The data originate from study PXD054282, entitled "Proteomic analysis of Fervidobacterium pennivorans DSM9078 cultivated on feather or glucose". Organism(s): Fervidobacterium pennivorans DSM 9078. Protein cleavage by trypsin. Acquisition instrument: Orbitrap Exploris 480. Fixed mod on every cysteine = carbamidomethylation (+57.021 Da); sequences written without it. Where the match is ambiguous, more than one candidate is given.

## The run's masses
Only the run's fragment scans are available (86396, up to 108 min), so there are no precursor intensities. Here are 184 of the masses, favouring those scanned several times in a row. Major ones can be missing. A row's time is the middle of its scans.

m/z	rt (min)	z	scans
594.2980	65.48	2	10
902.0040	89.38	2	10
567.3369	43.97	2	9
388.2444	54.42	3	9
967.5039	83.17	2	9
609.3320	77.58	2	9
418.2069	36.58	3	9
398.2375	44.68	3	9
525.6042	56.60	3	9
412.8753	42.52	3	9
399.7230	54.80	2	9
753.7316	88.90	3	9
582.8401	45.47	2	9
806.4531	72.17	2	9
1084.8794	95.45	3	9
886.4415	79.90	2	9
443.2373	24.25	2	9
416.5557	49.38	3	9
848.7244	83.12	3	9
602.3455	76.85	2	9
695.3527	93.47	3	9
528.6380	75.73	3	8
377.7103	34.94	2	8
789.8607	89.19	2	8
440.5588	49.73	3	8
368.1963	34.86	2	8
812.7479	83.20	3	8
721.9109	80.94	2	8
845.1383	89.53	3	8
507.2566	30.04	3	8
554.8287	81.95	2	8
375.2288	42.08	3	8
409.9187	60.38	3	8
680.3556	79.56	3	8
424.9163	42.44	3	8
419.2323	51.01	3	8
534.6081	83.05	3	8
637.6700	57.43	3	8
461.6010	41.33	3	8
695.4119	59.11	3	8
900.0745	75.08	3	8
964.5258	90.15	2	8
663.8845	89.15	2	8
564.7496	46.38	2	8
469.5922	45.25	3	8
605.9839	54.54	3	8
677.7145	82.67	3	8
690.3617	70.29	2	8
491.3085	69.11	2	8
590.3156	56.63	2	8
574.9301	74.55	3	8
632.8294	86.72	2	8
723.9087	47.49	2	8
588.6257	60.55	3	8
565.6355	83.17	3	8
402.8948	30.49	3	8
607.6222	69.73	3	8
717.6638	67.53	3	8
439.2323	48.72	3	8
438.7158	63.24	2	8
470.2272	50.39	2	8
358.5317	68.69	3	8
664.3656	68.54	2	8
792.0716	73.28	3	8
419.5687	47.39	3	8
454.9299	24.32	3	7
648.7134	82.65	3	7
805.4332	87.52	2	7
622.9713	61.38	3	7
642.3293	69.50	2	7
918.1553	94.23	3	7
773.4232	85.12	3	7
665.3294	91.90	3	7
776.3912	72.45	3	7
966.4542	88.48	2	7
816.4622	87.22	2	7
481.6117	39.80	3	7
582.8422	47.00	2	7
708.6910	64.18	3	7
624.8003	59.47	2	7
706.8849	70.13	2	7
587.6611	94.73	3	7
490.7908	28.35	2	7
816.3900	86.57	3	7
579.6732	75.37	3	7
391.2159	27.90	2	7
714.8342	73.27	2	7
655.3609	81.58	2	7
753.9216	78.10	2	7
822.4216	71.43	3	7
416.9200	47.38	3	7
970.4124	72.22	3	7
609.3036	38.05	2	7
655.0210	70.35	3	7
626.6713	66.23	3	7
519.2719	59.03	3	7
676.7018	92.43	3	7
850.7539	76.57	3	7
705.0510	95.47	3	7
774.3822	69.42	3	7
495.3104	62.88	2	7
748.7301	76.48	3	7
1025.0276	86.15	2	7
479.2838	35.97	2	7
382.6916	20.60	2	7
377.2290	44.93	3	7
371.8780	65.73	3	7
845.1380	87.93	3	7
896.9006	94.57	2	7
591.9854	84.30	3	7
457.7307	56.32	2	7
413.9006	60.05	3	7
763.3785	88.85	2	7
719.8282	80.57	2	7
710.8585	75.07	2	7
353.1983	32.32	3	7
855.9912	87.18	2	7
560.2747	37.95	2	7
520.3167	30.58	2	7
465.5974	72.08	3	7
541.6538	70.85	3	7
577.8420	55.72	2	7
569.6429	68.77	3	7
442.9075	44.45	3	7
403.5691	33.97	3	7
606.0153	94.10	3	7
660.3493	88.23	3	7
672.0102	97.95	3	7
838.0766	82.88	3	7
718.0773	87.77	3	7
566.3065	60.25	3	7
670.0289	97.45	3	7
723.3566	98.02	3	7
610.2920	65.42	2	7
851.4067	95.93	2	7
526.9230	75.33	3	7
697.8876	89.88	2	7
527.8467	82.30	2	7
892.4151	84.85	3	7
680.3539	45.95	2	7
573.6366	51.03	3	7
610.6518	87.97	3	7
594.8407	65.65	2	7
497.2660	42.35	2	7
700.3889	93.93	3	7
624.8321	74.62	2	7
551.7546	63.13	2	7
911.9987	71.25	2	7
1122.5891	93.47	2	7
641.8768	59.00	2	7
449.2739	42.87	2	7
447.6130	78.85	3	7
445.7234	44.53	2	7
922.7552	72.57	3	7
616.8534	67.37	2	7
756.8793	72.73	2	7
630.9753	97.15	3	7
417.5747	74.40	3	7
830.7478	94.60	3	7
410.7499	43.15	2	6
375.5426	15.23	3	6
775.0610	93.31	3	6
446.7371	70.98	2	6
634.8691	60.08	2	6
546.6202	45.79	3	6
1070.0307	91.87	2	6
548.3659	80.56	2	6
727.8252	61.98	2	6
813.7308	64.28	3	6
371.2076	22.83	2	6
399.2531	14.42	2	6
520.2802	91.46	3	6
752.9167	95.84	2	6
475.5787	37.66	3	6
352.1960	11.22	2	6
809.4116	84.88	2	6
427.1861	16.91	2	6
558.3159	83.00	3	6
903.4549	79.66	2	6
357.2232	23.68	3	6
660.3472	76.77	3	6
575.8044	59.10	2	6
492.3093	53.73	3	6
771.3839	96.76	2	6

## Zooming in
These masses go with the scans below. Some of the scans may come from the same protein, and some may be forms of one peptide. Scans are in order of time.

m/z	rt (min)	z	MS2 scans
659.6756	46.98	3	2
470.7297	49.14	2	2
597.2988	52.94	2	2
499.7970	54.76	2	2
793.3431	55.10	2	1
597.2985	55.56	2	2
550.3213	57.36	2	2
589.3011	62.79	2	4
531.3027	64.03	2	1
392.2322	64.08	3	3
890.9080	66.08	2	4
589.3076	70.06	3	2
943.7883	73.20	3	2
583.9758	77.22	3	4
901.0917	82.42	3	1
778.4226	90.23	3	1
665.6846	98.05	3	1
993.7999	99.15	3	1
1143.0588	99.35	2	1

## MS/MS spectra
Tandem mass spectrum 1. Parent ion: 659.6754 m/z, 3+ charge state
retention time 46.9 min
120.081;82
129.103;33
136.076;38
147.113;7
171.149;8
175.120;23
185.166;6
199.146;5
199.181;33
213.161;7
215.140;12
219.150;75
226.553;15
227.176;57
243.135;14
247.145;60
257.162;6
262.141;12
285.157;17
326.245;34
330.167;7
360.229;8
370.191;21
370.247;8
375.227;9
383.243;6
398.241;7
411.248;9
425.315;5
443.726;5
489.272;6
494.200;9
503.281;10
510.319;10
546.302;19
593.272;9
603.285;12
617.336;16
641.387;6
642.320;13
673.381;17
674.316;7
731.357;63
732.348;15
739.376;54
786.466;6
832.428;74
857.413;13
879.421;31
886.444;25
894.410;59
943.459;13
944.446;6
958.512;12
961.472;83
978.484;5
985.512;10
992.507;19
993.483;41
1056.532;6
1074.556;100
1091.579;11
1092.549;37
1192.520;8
Peptide: IKSGGTGYDIVFPSGDHVK 0.90
Source protein: Spermidine/putrescine-binding periplasmic protein (Ferpe_1698, H9UE12)
Marked peaks: 147.113 [y1], 383.243 [y3], 642.320 [y6], 739.376 [y7], 370.191 [y7^2], 886.444 [y8], 443.726 [y8^2], 985.512 [y9], 879.421 [b9], 992.507 [b10], 1091.579 [b11], 129.103 [y1-H2O], 1074.556 [b11-NH3], 857.413 [b17-H2O^2], 360.229 [int(IVF)], 494.200 [int(PSGDH)], 593.272 [int(PSGDHV)], 120.081 [imm(F)], 136.076 [imm(Y)]
Another precursor seems to contribute: IIVVYGAGGQADR [z=2] - 175.120 [y1], 227.176 [b2], 326.245 [b3], 425.315 [b4], 603.285 [y6], 894.410 [y9], 993.483 [y10], 1092.549 [y11]

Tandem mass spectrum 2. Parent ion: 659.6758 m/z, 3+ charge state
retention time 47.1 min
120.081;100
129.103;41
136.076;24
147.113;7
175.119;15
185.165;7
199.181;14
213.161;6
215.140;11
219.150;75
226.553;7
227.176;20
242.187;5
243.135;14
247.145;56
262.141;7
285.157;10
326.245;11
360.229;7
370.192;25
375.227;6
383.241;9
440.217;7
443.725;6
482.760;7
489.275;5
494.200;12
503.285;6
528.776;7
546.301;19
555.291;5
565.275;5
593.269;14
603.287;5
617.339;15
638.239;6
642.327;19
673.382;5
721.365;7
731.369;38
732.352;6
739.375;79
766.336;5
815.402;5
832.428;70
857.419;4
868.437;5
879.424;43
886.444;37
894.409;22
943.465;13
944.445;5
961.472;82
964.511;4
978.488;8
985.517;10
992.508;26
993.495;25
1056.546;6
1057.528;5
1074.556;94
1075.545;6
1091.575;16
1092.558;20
Same precursor as scan 1 and at about the same time. Shared peaks include that scan's y1, y3, y6, y7, y7^2, y8, y8^2 and y9.
Peptide: IKSGGTGYDIVFPSGDHVK 0.99
Source protein: Spermidine/putrescine-binding periplasmic protein (Ferpe_1698, H9UE12)
Marked peaks: 147.113 [y1], 383.241 [y3], 555.291 [y5], 642.327 [y6], 739.375 [y7], 370.192 [y7^2], 886.444 [y8], 443.725 [y8^2], 985.517 [y9], 242.187 [b2], 879.424 [b9], 440.217 [b9^2], 992.508 [b10], 1091.575 [b11], 129.103 [y1-H2O], 721.365 [y7-H2O], 868.437 [y8-H2O], 1074.556 [b11-NH3], 731.369 [b15-H2O^2], 857.419 [b17-H2O^2], 964.511 [a10], 185.165 [int(IV-CO)], 213.161 [int(IV)], 219.150 [int(VF-CO)], 247.145 [int(VF)], 360.229 [int(IVF)], 494.200 [int(PSGDH)], 593.269 [int(PSGDHV)], 120.081 [imm(F)], 136.076 [imm(Y)]

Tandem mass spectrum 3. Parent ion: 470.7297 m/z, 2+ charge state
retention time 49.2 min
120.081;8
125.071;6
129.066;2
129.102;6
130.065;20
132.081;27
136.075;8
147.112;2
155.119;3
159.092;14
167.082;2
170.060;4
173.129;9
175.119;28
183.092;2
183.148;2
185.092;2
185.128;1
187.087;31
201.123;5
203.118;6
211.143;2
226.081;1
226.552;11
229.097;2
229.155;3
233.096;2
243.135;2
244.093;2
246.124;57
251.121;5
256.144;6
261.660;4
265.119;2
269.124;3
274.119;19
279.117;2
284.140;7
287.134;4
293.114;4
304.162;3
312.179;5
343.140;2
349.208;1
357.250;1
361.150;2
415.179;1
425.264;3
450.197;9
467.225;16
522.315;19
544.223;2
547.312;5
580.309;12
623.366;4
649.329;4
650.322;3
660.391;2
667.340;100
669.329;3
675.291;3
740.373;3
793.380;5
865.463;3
Peptide: SWSIYER 0.99
Source protein: Spermidine/putrescine-binding periplasmic protein (Ferpe_1698, H9UE12)
Marked peaks: 175.119 [y1], 304.162 [y2], 467.225 [y3], 580.309 [y4], 667.340 [y5], 274.119 [b2], 361.150 [b3], 287.134 [y2-NH3], 450.197 [y3-NH3], 649.329 [y5-H2O], 343.140 [b3-H2O], 246.124 [a2], 173.129 [int(SI-CO)], 201.123 [int(SI)], 265.119 [int(YE-CO)], 293.114 [int(YE)], 136.075 [imm(Y)], 159.092 [imm(W)]

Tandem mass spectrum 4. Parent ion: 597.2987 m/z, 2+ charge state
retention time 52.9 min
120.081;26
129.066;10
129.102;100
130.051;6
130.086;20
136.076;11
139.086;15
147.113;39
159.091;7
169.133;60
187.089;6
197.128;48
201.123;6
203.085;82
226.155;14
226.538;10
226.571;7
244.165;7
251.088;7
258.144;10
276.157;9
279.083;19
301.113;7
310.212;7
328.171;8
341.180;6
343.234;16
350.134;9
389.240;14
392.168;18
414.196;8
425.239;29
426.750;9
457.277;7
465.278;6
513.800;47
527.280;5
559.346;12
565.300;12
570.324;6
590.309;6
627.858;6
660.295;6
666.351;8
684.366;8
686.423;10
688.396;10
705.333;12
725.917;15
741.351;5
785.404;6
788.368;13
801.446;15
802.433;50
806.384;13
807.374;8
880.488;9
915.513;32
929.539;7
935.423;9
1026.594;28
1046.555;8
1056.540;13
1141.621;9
Peptide: M[Oxidation]MINEGLLEK 0.95
Source protein: Spermidine/putrescine-binding periplasmic protein (Ferpe_1698, H9UE12)
Marked peaks: 147.113 [y1], 276.157 [y2], 389.240 [y3], 559.346 [y5], 688.396 [y6], 802.433 [y7], 915.513 [y8], 1046.555 [y9], 279.083 [b2], 392.168 [b3], 129.102 [y1-H2O], 130.086 [y1-NH3], 258.144 [y2-H2O], 785.404 [y7-NH3], 328.171 [b3-CH4SO], 251.088 [a2], 565.300 [p-CH4SO^2], 301.113 [int(NEG)], 414.196 [int(INEG)]

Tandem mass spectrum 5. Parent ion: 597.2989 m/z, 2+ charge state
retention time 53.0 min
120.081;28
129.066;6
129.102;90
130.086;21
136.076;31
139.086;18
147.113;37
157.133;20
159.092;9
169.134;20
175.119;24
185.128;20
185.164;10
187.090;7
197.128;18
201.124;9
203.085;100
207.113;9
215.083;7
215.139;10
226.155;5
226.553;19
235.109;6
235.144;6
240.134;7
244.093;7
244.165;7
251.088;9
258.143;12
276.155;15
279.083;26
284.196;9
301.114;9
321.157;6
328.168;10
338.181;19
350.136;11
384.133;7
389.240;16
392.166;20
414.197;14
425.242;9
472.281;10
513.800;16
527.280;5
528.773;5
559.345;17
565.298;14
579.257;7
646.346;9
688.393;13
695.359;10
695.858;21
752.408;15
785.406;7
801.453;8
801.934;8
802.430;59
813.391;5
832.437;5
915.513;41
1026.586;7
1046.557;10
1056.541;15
The same precursor as scan 4 and at about the same time. Shared peaks include that scan's y1, y2, y3, y5, y6, y7, y8 and y9.
Peptide: M[Oxidation]MINEGLLEK 0.95; alternatively MM[Oxidation]INEGLLEK 0.05
The peaks do not settle the modification site.
Source protein: Spermidine/putrescine-binding periplasmic protein (Ferpe_1698, H9UE12)
Marked peaks for the first candidate: 147.113 [y1], 276.155 [y2], 389.240 [y3], 559.345 [y5], 688.393 [y6], 802.430 [y7], 915.513 [y8], 1046.557 [y9], 279.083 [b2], 392.166 [b3], 129.102 [y1-H2O], 130.086 [y1-NH3], 258.143 [y2-H2O], 785.406 [y7-NH3], 215.083 [b2-CH4SO], 328.168 [b3-CH4SO], 251.088 [a2], 565.298 [p-CH4SO^2], 284.196 [int(GLL)], 301.114 [int(NEG)], 414.197 [int(INEG)]

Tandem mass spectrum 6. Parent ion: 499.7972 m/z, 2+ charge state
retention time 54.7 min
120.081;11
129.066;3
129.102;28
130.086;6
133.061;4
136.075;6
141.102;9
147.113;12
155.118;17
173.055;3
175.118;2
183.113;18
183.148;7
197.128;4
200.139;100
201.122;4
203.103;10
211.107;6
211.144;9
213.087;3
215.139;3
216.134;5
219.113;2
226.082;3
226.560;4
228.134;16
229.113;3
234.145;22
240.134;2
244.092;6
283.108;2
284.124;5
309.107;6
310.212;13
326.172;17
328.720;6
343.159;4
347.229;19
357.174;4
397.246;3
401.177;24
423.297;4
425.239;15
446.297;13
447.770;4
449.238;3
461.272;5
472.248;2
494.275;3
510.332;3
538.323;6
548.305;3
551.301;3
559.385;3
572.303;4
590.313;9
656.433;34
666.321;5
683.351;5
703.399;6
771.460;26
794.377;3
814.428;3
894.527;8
Peptide: NIDPIVLSK 0.99
Source protein: Spermidine/putrescine-binding periplasmic protein (Ferpe_1698, H9UE12)
Marked peaks: 147.113 [y1], 234.145 [y2], 347.229 [y3], 446.297 [y4], 559.385 [y5], 656.433 [y6], 328.720 [y6^2], 771.460 [y7], 228.134 [b2], 343.159 [b3], 129.102 [y1-H2O], 130.086 [y1-NH3], 216.134 [y2-H2O], 215.139 [y4-NH3^2], 211.107 [b2-NH3], 200.139 [a2], 183.113 [int(LS-H2O)], 183.148 [int(PI-CO)], 201.122 [int(LS)], 211.144 [int(PI)], 213.087 [int(DP)], 310.212 [int(PIV)], 326.172 [int(IDP)], 423.297 [int(PIVL)], 425.239 [int(DPIV)], 510.332 [int(PIVLS)]
Another precursor seems to contribute: KFFAGDQLENLSK [z=3] - 461.272 [y4], 494.275 [b4], 551.301 [b5], 590.313 [y5], 666.321 [b6], 703.399 [y6], 794.377 [b7]

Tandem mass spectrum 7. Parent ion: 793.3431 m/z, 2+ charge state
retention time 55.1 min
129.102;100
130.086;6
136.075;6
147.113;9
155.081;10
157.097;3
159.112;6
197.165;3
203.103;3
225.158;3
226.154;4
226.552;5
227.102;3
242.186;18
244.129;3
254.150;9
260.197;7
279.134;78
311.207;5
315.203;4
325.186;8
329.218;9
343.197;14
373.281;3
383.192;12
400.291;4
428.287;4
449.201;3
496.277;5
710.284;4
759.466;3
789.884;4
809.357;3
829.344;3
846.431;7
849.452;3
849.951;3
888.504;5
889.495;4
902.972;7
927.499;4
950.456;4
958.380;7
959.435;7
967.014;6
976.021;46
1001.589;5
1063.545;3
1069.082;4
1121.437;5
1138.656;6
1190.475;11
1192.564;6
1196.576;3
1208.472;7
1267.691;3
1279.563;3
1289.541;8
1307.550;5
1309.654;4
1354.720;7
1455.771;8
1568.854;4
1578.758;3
Peptide: TTYDPNHEYSVPY 0.99
Source protein: Spermidine/putrescine-binding periplasmic protein (Ferpe_1698, H9UE12)
Marked peaks: 279.134 [y2], 203.103 [b2], 829.344 [b7], 958.380 [b8], 1121.437 [b9], 1208.472 [b10], 1307.550 [b11], 1190.475 [b10-H2O], 1289.541 [b11-H2O], 136.075 [imm(Y)]

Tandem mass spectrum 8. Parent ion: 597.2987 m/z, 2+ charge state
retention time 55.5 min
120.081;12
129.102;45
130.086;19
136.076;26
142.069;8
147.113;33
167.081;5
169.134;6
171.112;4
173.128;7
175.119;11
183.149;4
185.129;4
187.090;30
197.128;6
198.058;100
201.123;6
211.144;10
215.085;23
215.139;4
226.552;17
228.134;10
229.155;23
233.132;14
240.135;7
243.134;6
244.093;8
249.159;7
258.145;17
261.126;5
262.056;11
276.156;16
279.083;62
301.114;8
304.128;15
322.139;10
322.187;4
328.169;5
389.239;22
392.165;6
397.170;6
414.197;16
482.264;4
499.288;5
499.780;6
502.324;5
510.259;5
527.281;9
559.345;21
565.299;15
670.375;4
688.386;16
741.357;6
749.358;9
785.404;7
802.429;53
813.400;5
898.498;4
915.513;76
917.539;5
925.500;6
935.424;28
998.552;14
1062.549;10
Same precursor as scan 4, but 3 min later. A modification may sit on another residue here, which would move the fragments between the two sites. Shared peaks include that scan's b3, y1, y2, y3, y5, y6, y7 and y8.
Peptide: MM[Oxidation]INEGLLEK 0.95
Source protein: Spermidine/putrescine-binding periplasmic protein (Ferpe_1698, H9UE12)
Marked peaks: 147.113 [y1], 276.156 [y2], 389.239 [y3], 502.324 [y4], 559.345 [y5], 688.386 [y6], 802.429 [y7], 915.513 [y8], 1062.549 [y9], 279.083 [b2], 392.165 [b3], 129.102 [y1-H2O], 130.086 [y1-NH3], 258.145 [y2-H2O], 670.375 [y6-H2O], 785.404 [y7-NH3], 998.552 [y9-CH4SO], 215.085 [b2-CH4SO], 328.169 [b3-CH4SO], 741.357 [b7-CH4SO], 565.299 [p-CH4SO^2], 301.114 [int(NEG)], 414.197 [int(INEG)]

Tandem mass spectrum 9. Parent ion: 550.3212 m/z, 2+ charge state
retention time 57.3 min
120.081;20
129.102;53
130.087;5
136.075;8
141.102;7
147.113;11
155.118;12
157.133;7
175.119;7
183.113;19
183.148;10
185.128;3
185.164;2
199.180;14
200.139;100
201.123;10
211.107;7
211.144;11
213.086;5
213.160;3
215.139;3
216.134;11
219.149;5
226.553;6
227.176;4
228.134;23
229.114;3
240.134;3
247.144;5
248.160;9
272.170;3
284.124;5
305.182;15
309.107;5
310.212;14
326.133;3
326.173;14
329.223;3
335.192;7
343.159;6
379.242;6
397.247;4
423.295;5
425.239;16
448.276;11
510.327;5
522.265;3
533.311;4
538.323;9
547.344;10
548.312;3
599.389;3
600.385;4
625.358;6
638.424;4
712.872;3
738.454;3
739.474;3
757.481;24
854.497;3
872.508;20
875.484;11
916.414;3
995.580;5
Compared with scan 6, this peptide measures about 101.05 Da heavier. The peaks in common include scan 6's b2 and b3. Shifted by that mass: scan 6's y1 to 248.160 (y2 here), y2 to 335.192 (y3 here), y3 to 448.276 (y4 here), y4 to 547.344 (y5 here), y6 to 757.481 (y7 here).
Peptide: NIDPIVLSKT 0.99
Source protein: Spermidine/putrescine-binding periplasmic protein (Ferpe_1698, H9UE12)
Marked peaks: 248.160 [y2], 335.192 [y3], 448.276 [y4], 547.344 [y5], 757.481 [y7], 379.242 [y7^2], 872.508 [y8], 228.134 [b2], 343.159 [b3], 739.474 [y7-H2O], 854.497 [y8-H2O], 211.107 [b2-NH3], 326.133 [b3-NH3], 200.139 [a2], 310.212 [int(PIV)], 326.173 [int(IDP)], 423.295 [int(PIVL)], 425.239 [int(DPIV)], 510.327 [int(PIVLS)], 638.424 [int(PIVLSK)]

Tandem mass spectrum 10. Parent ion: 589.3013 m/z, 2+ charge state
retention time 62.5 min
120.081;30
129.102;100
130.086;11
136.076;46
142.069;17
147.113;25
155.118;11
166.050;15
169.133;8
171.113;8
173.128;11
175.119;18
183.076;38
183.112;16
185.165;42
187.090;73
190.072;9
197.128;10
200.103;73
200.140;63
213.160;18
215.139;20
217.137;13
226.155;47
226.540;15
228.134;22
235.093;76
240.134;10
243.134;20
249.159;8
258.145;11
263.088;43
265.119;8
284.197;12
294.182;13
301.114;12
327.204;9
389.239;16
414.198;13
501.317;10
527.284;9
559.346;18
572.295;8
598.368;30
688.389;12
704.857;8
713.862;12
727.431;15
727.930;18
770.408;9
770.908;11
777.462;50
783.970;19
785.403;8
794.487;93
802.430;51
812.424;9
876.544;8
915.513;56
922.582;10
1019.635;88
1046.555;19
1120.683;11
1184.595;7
Compared with scan 4, this peptide measures about 15.99 Da lighter. Shared peaks include scan 4's y1, y3, y5, y6, y7, y8 and y9. Moved by the same mass: scan 4's b2 to 263.088.
Peptide: MMINEGLLEK 0.99
Source protein: Spermidine/putrescine-binding periplasmic protein (Ferpe_1698, H9UE12)
Marked peaks: 147.113 [y1], 389.239 [y3], 559.346 [y5], 688.389 [y6], 802.430 [y7], 915.513 [y8], 1046.555 [y9], 263.088 [b2], 129.102 [y1-H2O], 130.086 [y1-NH3], 258.145 [y2-H2O], 785.403 [y7-NH3], 235.093 [a2], 284.197 [int(GLL)], 301.114 [int(NEG)], 414.198 [int(INEG)]
Another precursor seems to contribute: AQLGLYTPKPVPINVR [z=3] - 175.119 [y1], 200.103 [b2], 501.317 [y4], 598.368 [y5], 794.487 [y7], 922.582 [y8], 1019.635 [y9], 1120.683 [y10]

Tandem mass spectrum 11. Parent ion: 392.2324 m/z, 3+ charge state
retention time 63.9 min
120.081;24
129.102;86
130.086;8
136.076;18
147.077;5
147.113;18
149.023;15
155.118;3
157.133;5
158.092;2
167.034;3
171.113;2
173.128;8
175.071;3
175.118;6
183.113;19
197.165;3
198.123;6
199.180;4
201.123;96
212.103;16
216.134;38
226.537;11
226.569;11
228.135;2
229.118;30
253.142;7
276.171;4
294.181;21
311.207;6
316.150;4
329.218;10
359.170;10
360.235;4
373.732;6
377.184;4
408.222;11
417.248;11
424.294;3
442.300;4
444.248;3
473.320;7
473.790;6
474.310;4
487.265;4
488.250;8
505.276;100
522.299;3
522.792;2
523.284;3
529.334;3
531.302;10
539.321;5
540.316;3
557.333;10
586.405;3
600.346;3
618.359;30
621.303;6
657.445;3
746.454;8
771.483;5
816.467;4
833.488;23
Peptide: LDLSKIPNFK 0.99
Source protein: Spermidine/putrescine-binding periplasmic protein (Ferpe_1698, H9UE12)
Marked peaks: 147.113 [y1], 294.181 [y2], 408.222 [y3], 505.276 [y4], 253.142 [y4^2], 618.359 [y5], 746.454 [y6], 373.732 [y6^2], 833.488 [y7], 417.248 [y7^2], 473.790 [y8^2], 531.302 [y9^2], 229.118 [b2], 557.333 [b5], 129.102 [y1-H2O], 130.086 [y1-NH3], 276.171 [y2-H2O], 487.265 [y4-H2O], 488.250 [y4-NH3], 816.467 [y7-NH3], 522.299 [y9-H2O^2], 522.792 [y9-NH3^2], 539.321 [b5-H2O], 201.123 [a2], 529.334 [a5], 198.123 [int(SK-H2O)], 212.103 [int(PN)], 216.134 [int(SK)], 311.207 [int(LSK-H2O)], 316.150 [int(DLS)], 329.218 [int(LSK)], 359.170 [int(PNF)], 442.300 [int(LSKI)], 444.248 [int(DLSK)], 120.081 [imm(F)]
Another precursor seems to contribute: SSLLNAIIGKR [z=3] - 175.071 [b2], 175.118 [y1], 360.235 [y3], 473.320 [y4], 586.405 [y5], 657.445 [y6], 771.483 [y7]

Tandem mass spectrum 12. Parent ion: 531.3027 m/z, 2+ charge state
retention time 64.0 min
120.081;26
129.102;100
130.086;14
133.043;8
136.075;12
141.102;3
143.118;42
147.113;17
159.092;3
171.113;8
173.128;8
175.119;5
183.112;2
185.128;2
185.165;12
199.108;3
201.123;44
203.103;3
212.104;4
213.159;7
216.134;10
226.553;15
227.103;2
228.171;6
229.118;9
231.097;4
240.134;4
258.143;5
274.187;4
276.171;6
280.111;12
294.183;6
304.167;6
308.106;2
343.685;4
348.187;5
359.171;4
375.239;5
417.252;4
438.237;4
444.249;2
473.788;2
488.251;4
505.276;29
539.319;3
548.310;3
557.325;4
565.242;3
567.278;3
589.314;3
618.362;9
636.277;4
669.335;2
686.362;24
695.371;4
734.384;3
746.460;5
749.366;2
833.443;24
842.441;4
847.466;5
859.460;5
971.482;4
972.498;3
Against scan 11, this peptide measures about 113.08 Da lighter. Recurring here: scan 11's y1, y2, y4, y5, y6, y7^2 and y8^2. Moved by the same mass: that scan's b5 to 444.249 (b4 here).
Peptide: DLSKIPNFK 0.99
Source protein: Spermidine/putrescine-binding periplasmic protein (Ferpe_1698, H9UE12)
Marked peaks: 147.113 [y1], 294.183 [y2], 505.276 [y4], 618.362 [y5], 746.460 [y6], 417.252 [y7^2], 473.788 [y8^2], 229.118 [b2], 444.249 [b4], 557.325 [b5], 129.102 [y1-H2O], 130.086 [y1-NH3], 276.171 [y2-H2O], 488.251 [y4-NH3], 539.319 [b5-H2O], 201.123 [a2], 359.171 [int(PNF)], 120.081 [imm(F)]

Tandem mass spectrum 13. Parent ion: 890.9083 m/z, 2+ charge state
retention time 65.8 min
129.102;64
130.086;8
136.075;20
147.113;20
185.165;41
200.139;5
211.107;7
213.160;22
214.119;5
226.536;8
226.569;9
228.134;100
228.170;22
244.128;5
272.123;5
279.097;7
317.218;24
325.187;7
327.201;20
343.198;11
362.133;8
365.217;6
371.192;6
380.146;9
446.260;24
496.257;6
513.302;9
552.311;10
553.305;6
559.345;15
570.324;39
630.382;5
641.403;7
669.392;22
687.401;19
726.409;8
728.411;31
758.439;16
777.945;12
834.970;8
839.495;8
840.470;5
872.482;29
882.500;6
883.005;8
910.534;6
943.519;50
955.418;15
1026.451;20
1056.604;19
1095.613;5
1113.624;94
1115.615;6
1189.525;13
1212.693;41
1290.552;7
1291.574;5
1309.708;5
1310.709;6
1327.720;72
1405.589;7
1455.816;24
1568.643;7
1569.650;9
Peptide: VIYDTYASNEEMFAK 0.99
Source protein: Spermidine/putrescine-binding periplasmic protein (Ferpe_1698, H9UE12)
Marked peaks: 147.113 [y1], 365.217 [y3], 496.257 [y4], 955.418 [y8], 1026.451 [y9], 1189.525 [y10], 1290.552 [y11], 1405.589 [y12], 1568.643 [y13], 213.160 [b2], 129.102 [y1-H2O], 130.086 [y1-NH3], 200.139 [y2-H2O], 185.165 [a2], 136.075 [imm(Y)], 1569.650 [y13+i]

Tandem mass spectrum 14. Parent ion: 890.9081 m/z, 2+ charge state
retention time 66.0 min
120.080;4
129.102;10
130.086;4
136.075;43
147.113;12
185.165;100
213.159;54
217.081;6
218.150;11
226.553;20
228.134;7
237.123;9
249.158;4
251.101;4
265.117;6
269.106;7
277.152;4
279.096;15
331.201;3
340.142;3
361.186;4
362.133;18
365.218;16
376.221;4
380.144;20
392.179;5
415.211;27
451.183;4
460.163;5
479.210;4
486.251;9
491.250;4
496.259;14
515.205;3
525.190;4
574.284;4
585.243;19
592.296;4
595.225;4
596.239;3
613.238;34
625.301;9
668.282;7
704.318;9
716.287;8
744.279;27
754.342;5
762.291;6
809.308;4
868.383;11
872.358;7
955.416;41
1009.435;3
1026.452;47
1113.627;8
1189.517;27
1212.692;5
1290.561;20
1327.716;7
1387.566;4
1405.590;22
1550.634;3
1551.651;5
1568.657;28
The same precursor as scan 13 and at about the same time. The peaks in common include that scan's y3, y4, y8, y9, y10, y11, y12 and y13.
Peptide: VIYDTYASNEEMFAK 0.99
Source protein: Spermidine/putrescine-binding periplasmic protein (Ferpe_1698, H9UE12)
Marked peaks: 147.113 [y1], 218.150 [y2], 365.218 [y3], 496.259 [y4], 625.301 [y5], 754.342 [y6], 868.383 [y7], 955.416 [y8], 1026.452 [y9], 1189.517 [y10], 1290.561 [y11], 1405.590 [y12], 1568.657 [y13], 213.159 [b2], 376.221 [b3], 491.250 [b4], 592.296 [b5], 129.102 [y1-H2O], 130.086 [y1-NH3], 1009.435 [y9-NH3], 1550.634 [y13-H2O], 574.284 [b5-H2O], 185.165 [a2], 217.081 [int(DT)], 237.123 [int(TY-CO)], 249.158 [int(IY-CO)], 251.101 [int(YD-CO)], 265.117 [int(TY)], 277.152 [int(IY)], 279.096 [int(YD)], 362.133 [int(YDT-H2O)], 380.144 [int(YDT)], 392.179 [int(IYD)], 451.183 [int(DTYA)], 120.080 [imm(F)], 136.075 [imm(Y)]

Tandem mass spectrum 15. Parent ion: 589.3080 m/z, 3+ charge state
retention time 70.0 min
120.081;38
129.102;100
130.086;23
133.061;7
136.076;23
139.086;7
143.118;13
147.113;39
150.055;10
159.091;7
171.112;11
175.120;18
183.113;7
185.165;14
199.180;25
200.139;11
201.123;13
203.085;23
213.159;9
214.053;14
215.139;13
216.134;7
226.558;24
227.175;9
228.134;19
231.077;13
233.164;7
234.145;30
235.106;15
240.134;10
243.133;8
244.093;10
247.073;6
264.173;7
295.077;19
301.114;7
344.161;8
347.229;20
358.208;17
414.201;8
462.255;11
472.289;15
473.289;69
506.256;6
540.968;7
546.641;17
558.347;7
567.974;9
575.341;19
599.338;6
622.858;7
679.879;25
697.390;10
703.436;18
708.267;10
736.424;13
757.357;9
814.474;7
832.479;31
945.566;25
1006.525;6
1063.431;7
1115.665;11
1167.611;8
Peptide: M[Oxidation]M[Oxidation]INEGLLEKLDLSK 0.99
Source protein: Spermidine/putrescine-binding periplasmic protein (Ferpe_1698, H9UE12)
Marked peaks: 147.113 [y1], 234.145 [y2], 347.229 [y3], 462.255 [y4], 575.341 [y5], 703.436 [y6], 832.479 [y7], 945.566 [y8], 473.289 [y8^2], 1115.665 [y10], 622.858 [y11^2], 679.879 [y12^2], 736.424 [y13^2], 295.077 [b2], 708.267 [b6], 129.102 [y1-H2O], 130.086 [y1-NH3], 216.134 [y2-H2O], 814.474 [y7-H2O], 231.077 [b2-CH4SO], 344.161 [b3-CH4SO], 757.357 [b7-CH4SO], 567.974 [p-CH4SO^3], 301.114 [int(NEG)], 414.201 [int(INEG)]

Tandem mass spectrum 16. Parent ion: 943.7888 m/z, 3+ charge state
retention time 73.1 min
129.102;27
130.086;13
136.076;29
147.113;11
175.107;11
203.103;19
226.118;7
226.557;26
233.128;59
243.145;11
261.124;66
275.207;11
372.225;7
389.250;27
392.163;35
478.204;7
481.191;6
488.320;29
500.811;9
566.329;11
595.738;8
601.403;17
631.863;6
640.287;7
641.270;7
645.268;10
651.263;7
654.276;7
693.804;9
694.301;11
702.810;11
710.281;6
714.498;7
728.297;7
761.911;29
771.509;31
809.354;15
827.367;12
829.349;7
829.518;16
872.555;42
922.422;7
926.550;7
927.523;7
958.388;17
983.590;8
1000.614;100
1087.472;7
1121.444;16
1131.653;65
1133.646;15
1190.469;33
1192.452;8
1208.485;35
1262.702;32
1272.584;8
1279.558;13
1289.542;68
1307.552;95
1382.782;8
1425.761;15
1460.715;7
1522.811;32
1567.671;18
Relative to scan 7, the neutral mass is about 1243.67 Da heavier. Recurring here: that scan's b2, b7, b8, b9, b10 and b11. Moved by the same mass: that scan's y2 to 1522.811 (y14 here).
Peptide: TTYDPNHEYSVPYMMGATGLIVNKK 0.99
Source protein: Spermidine/putrescine-binding periplasmic protein (Ferpe_1698, H9UE12)
Marked peaks: 147.113 [y1], 275.207 [y2], 389.250 [y3], 488.320 [y4], 601.403 [y5], 771.509 [y7], 872.555 [y8], 1000.614 [y10], 500.811 [y10^2], 1131.653 [y11], 566.329 [y11^2], 1262.702 [y12], 1425.761 [y13], 1522.811 [y14], 761.911 [y14^2], 203.103 [b2], 481.191 [b4], 829.349 [b7], 958.388 [b8], 1121.444 [b9], 1208.485 [b10], 1307.552 [b11], 654.276 [b11^2], 702.810 [b12^2], 1567.671 [b13], 129.102 [y1-H2O], 130.086 [y1-NH3], 372.225 [y3-NH3], 983.590 [y10-NH3], 1190.469 [b10-H2O], 595.738 [b10-H2O^2], 1289.542 [b11-H2O], 693.804 [b12-H2O^2], 175.107 [a2], 1279.558 [a11], 233.128 [int(PY-CO)], 243.145 [int(NK)], 261.124 [int(PY)], 392.163 [int(PYM)], 478.204 [int(PNHE)], 641.270 [int(PNHEY)], 651.263 [int(PYMMGA)], 728.297 [int(PNHEYS)], 136.076 [imm(Y)], 694.301 [b12-H2O^2+i]

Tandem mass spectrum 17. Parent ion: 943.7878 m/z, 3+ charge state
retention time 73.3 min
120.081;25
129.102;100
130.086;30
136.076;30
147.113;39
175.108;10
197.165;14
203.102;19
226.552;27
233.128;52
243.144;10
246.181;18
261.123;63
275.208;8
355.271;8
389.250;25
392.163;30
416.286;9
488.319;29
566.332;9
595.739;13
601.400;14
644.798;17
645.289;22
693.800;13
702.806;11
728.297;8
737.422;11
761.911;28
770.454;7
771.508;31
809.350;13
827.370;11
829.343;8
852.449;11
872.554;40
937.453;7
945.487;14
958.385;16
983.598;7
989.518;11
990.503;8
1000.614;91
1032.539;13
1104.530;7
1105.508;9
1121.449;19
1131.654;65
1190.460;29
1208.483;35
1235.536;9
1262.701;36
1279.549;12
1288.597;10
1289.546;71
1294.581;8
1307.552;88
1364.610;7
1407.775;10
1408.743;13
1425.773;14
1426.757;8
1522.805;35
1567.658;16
The same precursor as scan 16 and at about the same time. The peaks in common include that scan's y7, y8, y10, y11, y11^2, y12, y14 and y14^2.
Peptide: TTYDPNHEYSVPYMMGATGLIVNKK 0.99
Source protein: Spermidine/putrescine-binding periplasmic protein (Ferpe_1698, H9UE12)
Marked peaks: 147.113 [y1], 275.208 [y2], 389.250 [y3], 488.319 [y4], 601.400 [y5], 771.508 [y7], 872.554 [y8], 1000.614 [y10], 1131.654 [y11], 566.332 [y11^2], 1262.701 [y12], 1522.805 [y14], 761.911 [y14^2], 203.102 [b2], 829.343 [b7], 958.385 [b8], 1121.449 [b9], 1208.483 [b10], 1307.552 [b11], 702.806 [b12^2], 1567.658 [b13], 129.102 [y1-H2O], 130.086 [y1-NH3], 1408.743 [y13-NH3], 595.739 [b10-H2O^2], 1289.546 [b11-H2O], 693.800 [b12-H2O^2], 175.108 [a2], 1279.549 [a11], 233.128 [int(PY-CO)], 243.144 [int(NK)], 261.123 [int(PY)], 392.163 [int(PYM)], 728.297 [int(PNHEYS)], 136.076 [imm(Y)]

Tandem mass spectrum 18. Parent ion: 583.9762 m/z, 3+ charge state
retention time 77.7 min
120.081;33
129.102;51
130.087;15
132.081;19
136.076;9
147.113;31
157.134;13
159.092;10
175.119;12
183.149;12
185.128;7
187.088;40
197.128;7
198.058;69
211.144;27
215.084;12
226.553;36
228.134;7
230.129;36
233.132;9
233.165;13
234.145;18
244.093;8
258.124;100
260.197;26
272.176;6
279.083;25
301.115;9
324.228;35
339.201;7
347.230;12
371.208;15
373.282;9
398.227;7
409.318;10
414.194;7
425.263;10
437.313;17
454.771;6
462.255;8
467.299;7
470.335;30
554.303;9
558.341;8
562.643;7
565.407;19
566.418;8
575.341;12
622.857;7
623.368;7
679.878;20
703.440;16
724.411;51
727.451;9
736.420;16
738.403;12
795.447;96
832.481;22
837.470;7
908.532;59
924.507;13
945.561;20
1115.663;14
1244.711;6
Against scan 15, this peptide measures about 16.00 Da lighter. Recurring here: scan 15's y5, y6, y7, y8, y10, y11^2, y12^2 and y13^2. Moved by the same mass: scan 15's b2 to 279.083.
Peptide: MM[Oxidation]INEGLLEKLDLSK 0.55; alternatively M[Oxidation]MINEGLLEKLDLSK 0.40
The peaks do not settle the modification site.
Source protein: Spermidine/putrescine-binding periplasmic protein (Ferpe_1698, H9UE12)
Marked peaks for the first candidate: 147.113 [y1], 234.145 [y2], 347.230 [y3], 462.255 [y4], 575.341 [y5], 703.440 [y6], 832.481 [y7], 945.561 [y8], 1115.663 [y10], 558.341 [y10^2], 1244.711 [y11], 622.857 [y11^2], 679.878 [y12^2], 736.420 [y13^2], 279.083 [b2], 129.102 [y1-H2O], 130.087 [y1-NH3], 215.084 [b2-CH4SO], 562.643 [p-CH4SO^3]
Another precursor seems to contribute: FIKPIQVSVDYSLLK [z=3] - 260.197 [y2], 373.282 [y3], 727.451 [b6], 738.403 [y6], 837.470 [y7], 924.507 [y8]

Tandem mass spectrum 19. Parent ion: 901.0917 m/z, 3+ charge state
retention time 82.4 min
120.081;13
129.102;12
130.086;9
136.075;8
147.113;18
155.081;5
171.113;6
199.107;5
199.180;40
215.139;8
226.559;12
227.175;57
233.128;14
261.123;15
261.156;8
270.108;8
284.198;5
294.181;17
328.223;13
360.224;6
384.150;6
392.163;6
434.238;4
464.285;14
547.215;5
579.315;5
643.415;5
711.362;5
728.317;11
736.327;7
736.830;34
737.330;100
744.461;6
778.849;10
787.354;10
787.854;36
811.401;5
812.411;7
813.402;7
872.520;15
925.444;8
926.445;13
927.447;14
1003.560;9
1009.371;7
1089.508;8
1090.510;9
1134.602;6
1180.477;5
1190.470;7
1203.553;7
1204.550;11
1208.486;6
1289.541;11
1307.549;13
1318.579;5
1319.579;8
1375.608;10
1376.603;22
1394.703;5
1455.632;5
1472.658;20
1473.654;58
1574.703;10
Relative to scan 17, the neutral mass is about 128.09 Da lighter. Shared peaks include that scan's b10, b11 and y1. Shifted by that mass: that scan's y3 to 261.156 (y2 here), y4 to 360.224 (y3 here), y7 to 643.415 (y6 here), y8 to 744.461 (y7 here), y10 to 872.520 (y9 here).
Peptide: TTYDPNHEYSVPYMMGATGLIVNK 0.90
Source protein: Spermidine/putrescine-binding periplasmic protein (Ferpe_1698, H9UE12)
Marked peaks: 147.113 [y1], 261.156 [y2], 360.224 [y3], 643.415 [y6], 744.461 [y7], 872.520 [y9], 1003.560 [y10], 1134.602 [y11], 1208.486 [b10], 1307.549 [b11], 129.102 [y1-H2O], 130.086 [y1-NH3], 1190.470 [b10-H2O], 1289.541 [b11-H2O], 136.075 [imm(Y)]
Another precursor seems to contribute: ILTPGDNYNTMDGLFK [z=2] - 227.175 [b2], 294.181 [y2], 328.223 [b3], 464.285 [y4], 579.315 [y5], 711.362 [b7], 811.401 [y7], 925.444 [y8]

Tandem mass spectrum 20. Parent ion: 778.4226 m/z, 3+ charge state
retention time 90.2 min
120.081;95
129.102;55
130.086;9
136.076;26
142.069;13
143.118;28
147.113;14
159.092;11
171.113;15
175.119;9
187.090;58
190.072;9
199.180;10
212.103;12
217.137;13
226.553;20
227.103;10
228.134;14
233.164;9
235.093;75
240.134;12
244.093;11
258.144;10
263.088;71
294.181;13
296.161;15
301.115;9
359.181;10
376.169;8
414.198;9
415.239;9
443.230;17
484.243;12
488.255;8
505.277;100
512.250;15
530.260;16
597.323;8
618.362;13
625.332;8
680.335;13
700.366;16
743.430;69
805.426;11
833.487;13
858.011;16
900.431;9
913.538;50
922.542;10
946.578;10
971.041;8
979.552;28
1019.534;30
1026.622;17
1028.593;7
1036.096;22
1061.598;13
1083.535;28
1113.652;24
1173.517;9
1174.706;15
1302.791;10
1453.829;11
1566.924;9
Against scan 11, the neutral mass is about 1158.57 Da heavier. The peaks in common include scan 11's y1, y2, y4, y5 and y7.
Peptide: MMINEGLLEKLDLSKIPNFK 0.99
Source protein: Spermidine/putrescine-binding periplasmic protein (Ferpe_1698, H9UE12)
Marked peaks: 147.113 [y1], 294.181 [y2], 505.277 [y4], 618.362 [y5], 833.487 [y7], 946.578 [y8], 1061.598 [y9], 1302.791 [y11], 858.011 [y15^2], 922.542 [y16^2], 979.552 [y17^2], 1036.096 [y18^2], 263.088 [b2], 376.169 [b3], 129.102 [y1-H2O], 130.086 [y1-NH3], 488.255 [y4-NH3], 971.041 [y17-NH3^2], 235.093 [a2], 143.118 [int(GL-CO)], 171.113 [int(GL)], 212.103 [int(PN)], 228.134 [int(IN)], 240.134 [int(EK-H2O)], 244.093 [int(NE)], 258.144 [int(EK)], 301.115 [int(NEG)], 414.198 [int(INEG)], 120.081 [imm(F)]

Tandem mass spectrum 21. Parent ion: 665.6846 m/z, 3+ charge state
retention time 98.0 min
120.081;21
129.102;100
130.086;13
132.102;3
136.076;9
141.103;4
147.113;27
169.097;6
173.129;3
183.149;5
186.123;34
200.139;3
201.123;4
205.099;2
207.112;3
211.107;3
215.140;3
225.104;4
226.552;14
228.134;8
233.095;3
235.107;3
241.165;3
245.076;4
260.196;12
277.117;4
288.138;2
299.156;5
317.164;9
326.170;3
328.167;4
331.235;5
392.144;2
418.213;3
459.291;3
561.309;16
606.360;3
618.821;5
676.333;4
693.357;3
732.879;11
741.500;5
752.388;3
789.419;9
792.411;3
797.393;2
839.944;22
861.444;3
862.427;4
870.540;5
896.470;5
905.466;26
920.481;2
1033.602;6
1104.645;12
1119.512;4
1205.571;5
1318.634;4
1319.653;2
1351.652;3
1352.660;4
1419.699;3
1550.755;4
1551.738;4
Peptide: GKMTLLDDMREVFGAALK 0.99
Source protein: Spermidine/putrescine-binding periplasmic protein (Ferpe_1698, H9UE12)
Marked peaks: 147.113 [y1], 260.196 [y2], 331.235 [y3], 459.291 [y5], 606.360 [y6], 561.309 [y10^2], 618.821 [y11^2], 676.333 [y12^2], 732.879 [y13^2], 789.419 [y14^2], 839.944 [y15^2], 905.466 [y16^2], 186.123 [b2], 317.164 [b3], 418.213 [b4], 797.393 [b14^2], 129.102 [y1-H2O], 130.086 [y1-NH3], 169.097 [b2-NH3], 299.156 [b3-H2O], 205.099 [int(FG)], 215.140 [int(TL)], 233.095 [int(MT)], 120.081 [imm(F)]
Another precursor seems to contribute: VQAYEGIVIAIR [z=2] - 228.134 [b2], 741.500 [y7], 870.540 [y8], 1033.602 [y9], 1104.645 [y10]

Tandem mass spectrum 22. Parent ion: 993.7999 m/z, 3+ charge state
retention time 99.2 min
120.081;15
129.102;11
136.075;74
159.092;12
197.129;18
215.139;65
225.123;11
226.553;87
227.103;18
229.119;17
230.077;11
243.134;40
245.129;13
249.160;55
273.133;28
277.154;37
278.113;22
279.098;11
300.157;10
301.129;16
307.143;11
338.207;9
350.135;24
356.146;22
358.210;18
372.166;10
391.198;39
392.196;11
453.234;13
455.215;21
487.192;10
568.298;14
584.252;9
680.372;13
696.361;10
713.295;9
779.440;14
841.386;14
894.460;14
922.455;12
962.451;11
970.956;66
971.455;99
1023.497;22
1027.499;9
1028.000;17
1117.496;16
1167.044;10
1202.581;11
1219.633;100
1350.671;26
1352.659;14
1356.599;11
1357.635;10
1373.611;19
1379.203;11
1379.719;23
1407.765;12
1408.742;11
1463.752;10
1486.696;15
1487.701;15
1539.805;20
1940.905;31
Peptide: IYNWADYIPEEVIQQFEKEYNCK 0.99
Source protein: Spermidine/putrescine-binding periplasmic protein (Ferpe_1698, H9UE12)
Marked peaks: 307.143 [y2], 584.252 [y4], 713.295 [y5], 841.386 [y6], 1117.496 [y8], 1373.611 [y10], 1486.696 [y11], 1940.905 [y15], 970.956 [y15^2], 1027.499 [y16^2], 277.154 [b2], 391.198 [b3], 129.102 [y1-H2O], 1356.599 [y10-NH3], 962.451 [y15-NH3^2], 249.160 [a2], 350.135 [int(ADY)], 356.146 [int(PEE)], 372.166 [int(NWA)], 455.215 [int(PEEV)], 487.192 [int(NWAD)], 568.298 [int(PEEVI)], 120.081 [imm(F)], 136.075 [imm(Y)], 159.092 [imm(W)], 971.455 [y15^2+i], 1028.000 [y16^2+i], 1487.701 [y11+i]

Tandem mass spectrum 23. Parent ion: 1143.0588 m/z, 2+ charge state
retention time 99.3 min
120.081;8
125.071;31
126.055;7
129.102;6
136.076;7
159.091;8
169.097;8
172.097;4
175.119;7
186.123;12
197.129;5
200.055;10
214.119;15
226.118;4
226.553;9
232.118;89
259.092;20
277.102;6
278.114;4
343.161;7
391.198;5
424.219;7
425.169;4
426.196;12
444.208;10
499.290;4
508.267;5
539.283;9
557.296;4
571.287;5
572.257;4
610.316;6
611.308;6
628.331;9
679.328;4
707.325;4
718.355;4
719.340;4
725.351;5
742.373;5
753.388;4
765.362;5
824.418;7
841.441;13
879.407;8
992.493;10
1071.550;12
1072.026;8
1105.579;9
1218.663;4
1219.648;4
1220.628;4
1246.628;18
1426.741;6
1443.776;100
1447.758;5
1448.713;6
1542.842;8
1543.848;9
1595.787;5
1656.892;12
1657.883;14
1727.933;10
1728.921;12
Relative to scan 22, this peptide measures about 694.27 Da lighter. The peaks in common include that scan's b3. Shifted by that mass: scan 22's y10 to 679.328 (y5 here), y15 to 1246.628 (y10 here).
Peptide: IYNWADYIPEEVIQQFEK 0.55
Source protein: Spermidine/putrescine-binding periplasmic protein (Ferpe_1698, H9UE12), if the peptide is right
Marked peaks: 679.328 [y5], 1246.628 [y10], 391.198 [b3], 129.102 [y1-H2O], 753.388 [y12-NH3^2], 120.081 [imm(F)], 136.076 [imm(Y)], 159.091 [imm(W)]

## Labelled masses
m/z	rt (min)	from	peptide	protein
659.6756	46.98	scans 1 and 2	IKSGGTGYDIVFPSGDHVK	Spermidine/putrescine-binding periplasmic protein (H9UE12)
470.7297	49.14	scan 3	SWSIYER	Spermidine/putrescine-binding periplasmic protein (H9UE12)
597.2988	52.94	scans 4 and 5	M[Oxidation]MINEGLLEK	Spermidine/putrescine-binding periplasmic protein (H9UE12)
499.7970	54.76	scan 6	NIDPIVLSK	Spermidine/putrescine-binding periplasmic protein (H9UE12)
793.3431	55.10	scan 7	TTYDPNHEYSVPY	Spermidine/putrescine-binding periplasmic protein (H9UE12)
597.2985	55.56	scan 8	MM[Oxidation]INEGLLEK	Spermidine/putrescine-binding periplasmic protein (H9UE12)
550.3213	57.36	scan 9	NIDPIVLSKT	Spermidine/putrescine-binding periplasmic protein (H9UE12)
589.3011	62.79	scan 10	MMINEGLLEK	Spermidine/putrescine-binding periplasmic protein (H9UE12)
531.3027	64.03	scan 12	DLSKIPNFK	Spermidine/putrescine-binding periplasmic protein (H9UE12)
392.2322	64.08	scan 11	LDLSKIPNFK	Spermidine/putrescine-binding periplasmic protein (H9UE12)
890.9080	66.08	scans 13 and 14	VIYDTYASNEEMFAK	Spermidine/putrescine-binding periplasmic protein (H9UE12)
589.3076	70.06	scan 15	M[Oxidation]M[Oxidation]INEGLLEKLDLSK	Spermidine/putrescine-binding periplasmic protein (H9UE12)
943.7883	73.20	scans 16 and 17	TTYDPNHEYSVPYMMGATGLIVNKK	Spermidine/putrescine-binding periplasmic protein (H9UE12)
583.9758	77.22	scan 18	MM[Oxidation]INEGLLEKLDLSK (site uncertain)	Spermidine/putrescine-binding periplasmic protein (H9UE12)
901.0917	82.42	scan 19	TTYDPNHEYSVPYMMGATGLIVNK	Spermidine/putrescine-binding periplasmic protein (H9UE12)
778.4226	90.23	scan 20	MMINEGLLEKLDLSKIPNFK	Spermidine/putrescine-binding periplasmic protein (H9UE12)
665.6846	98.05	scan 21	GKMTLLDDMREVFGAALK	Spermidine/putrescine-binding periplasmic protein (H9UE12)
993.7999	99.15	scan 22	IYNWADYIPEEVIQQFEKEYNCK	Spermidine/putrescine-binding periplasmic protein (H9UE12)
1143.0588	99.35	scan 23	IYNWADYIPEEVIQQFEK (uncertain)	Spermidine/putrescine-binding periplasmic protein (H9UE12), if the peptide is right

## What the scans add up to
- Scans 1, 2, 3, 4, 5, 6, 7, 8, 9, 10, 11, 12, 13, 14, 15, 16, 17, 18, 19, 20, 21 and 22: 15 peptides of Spermidine/putrescine-binding periplasmic protein (Ferpe_1698, H9UE12). These scans cover residues 31-141, 149-155 and 160-177 of its 341 residues. Scan 23 may belong here too.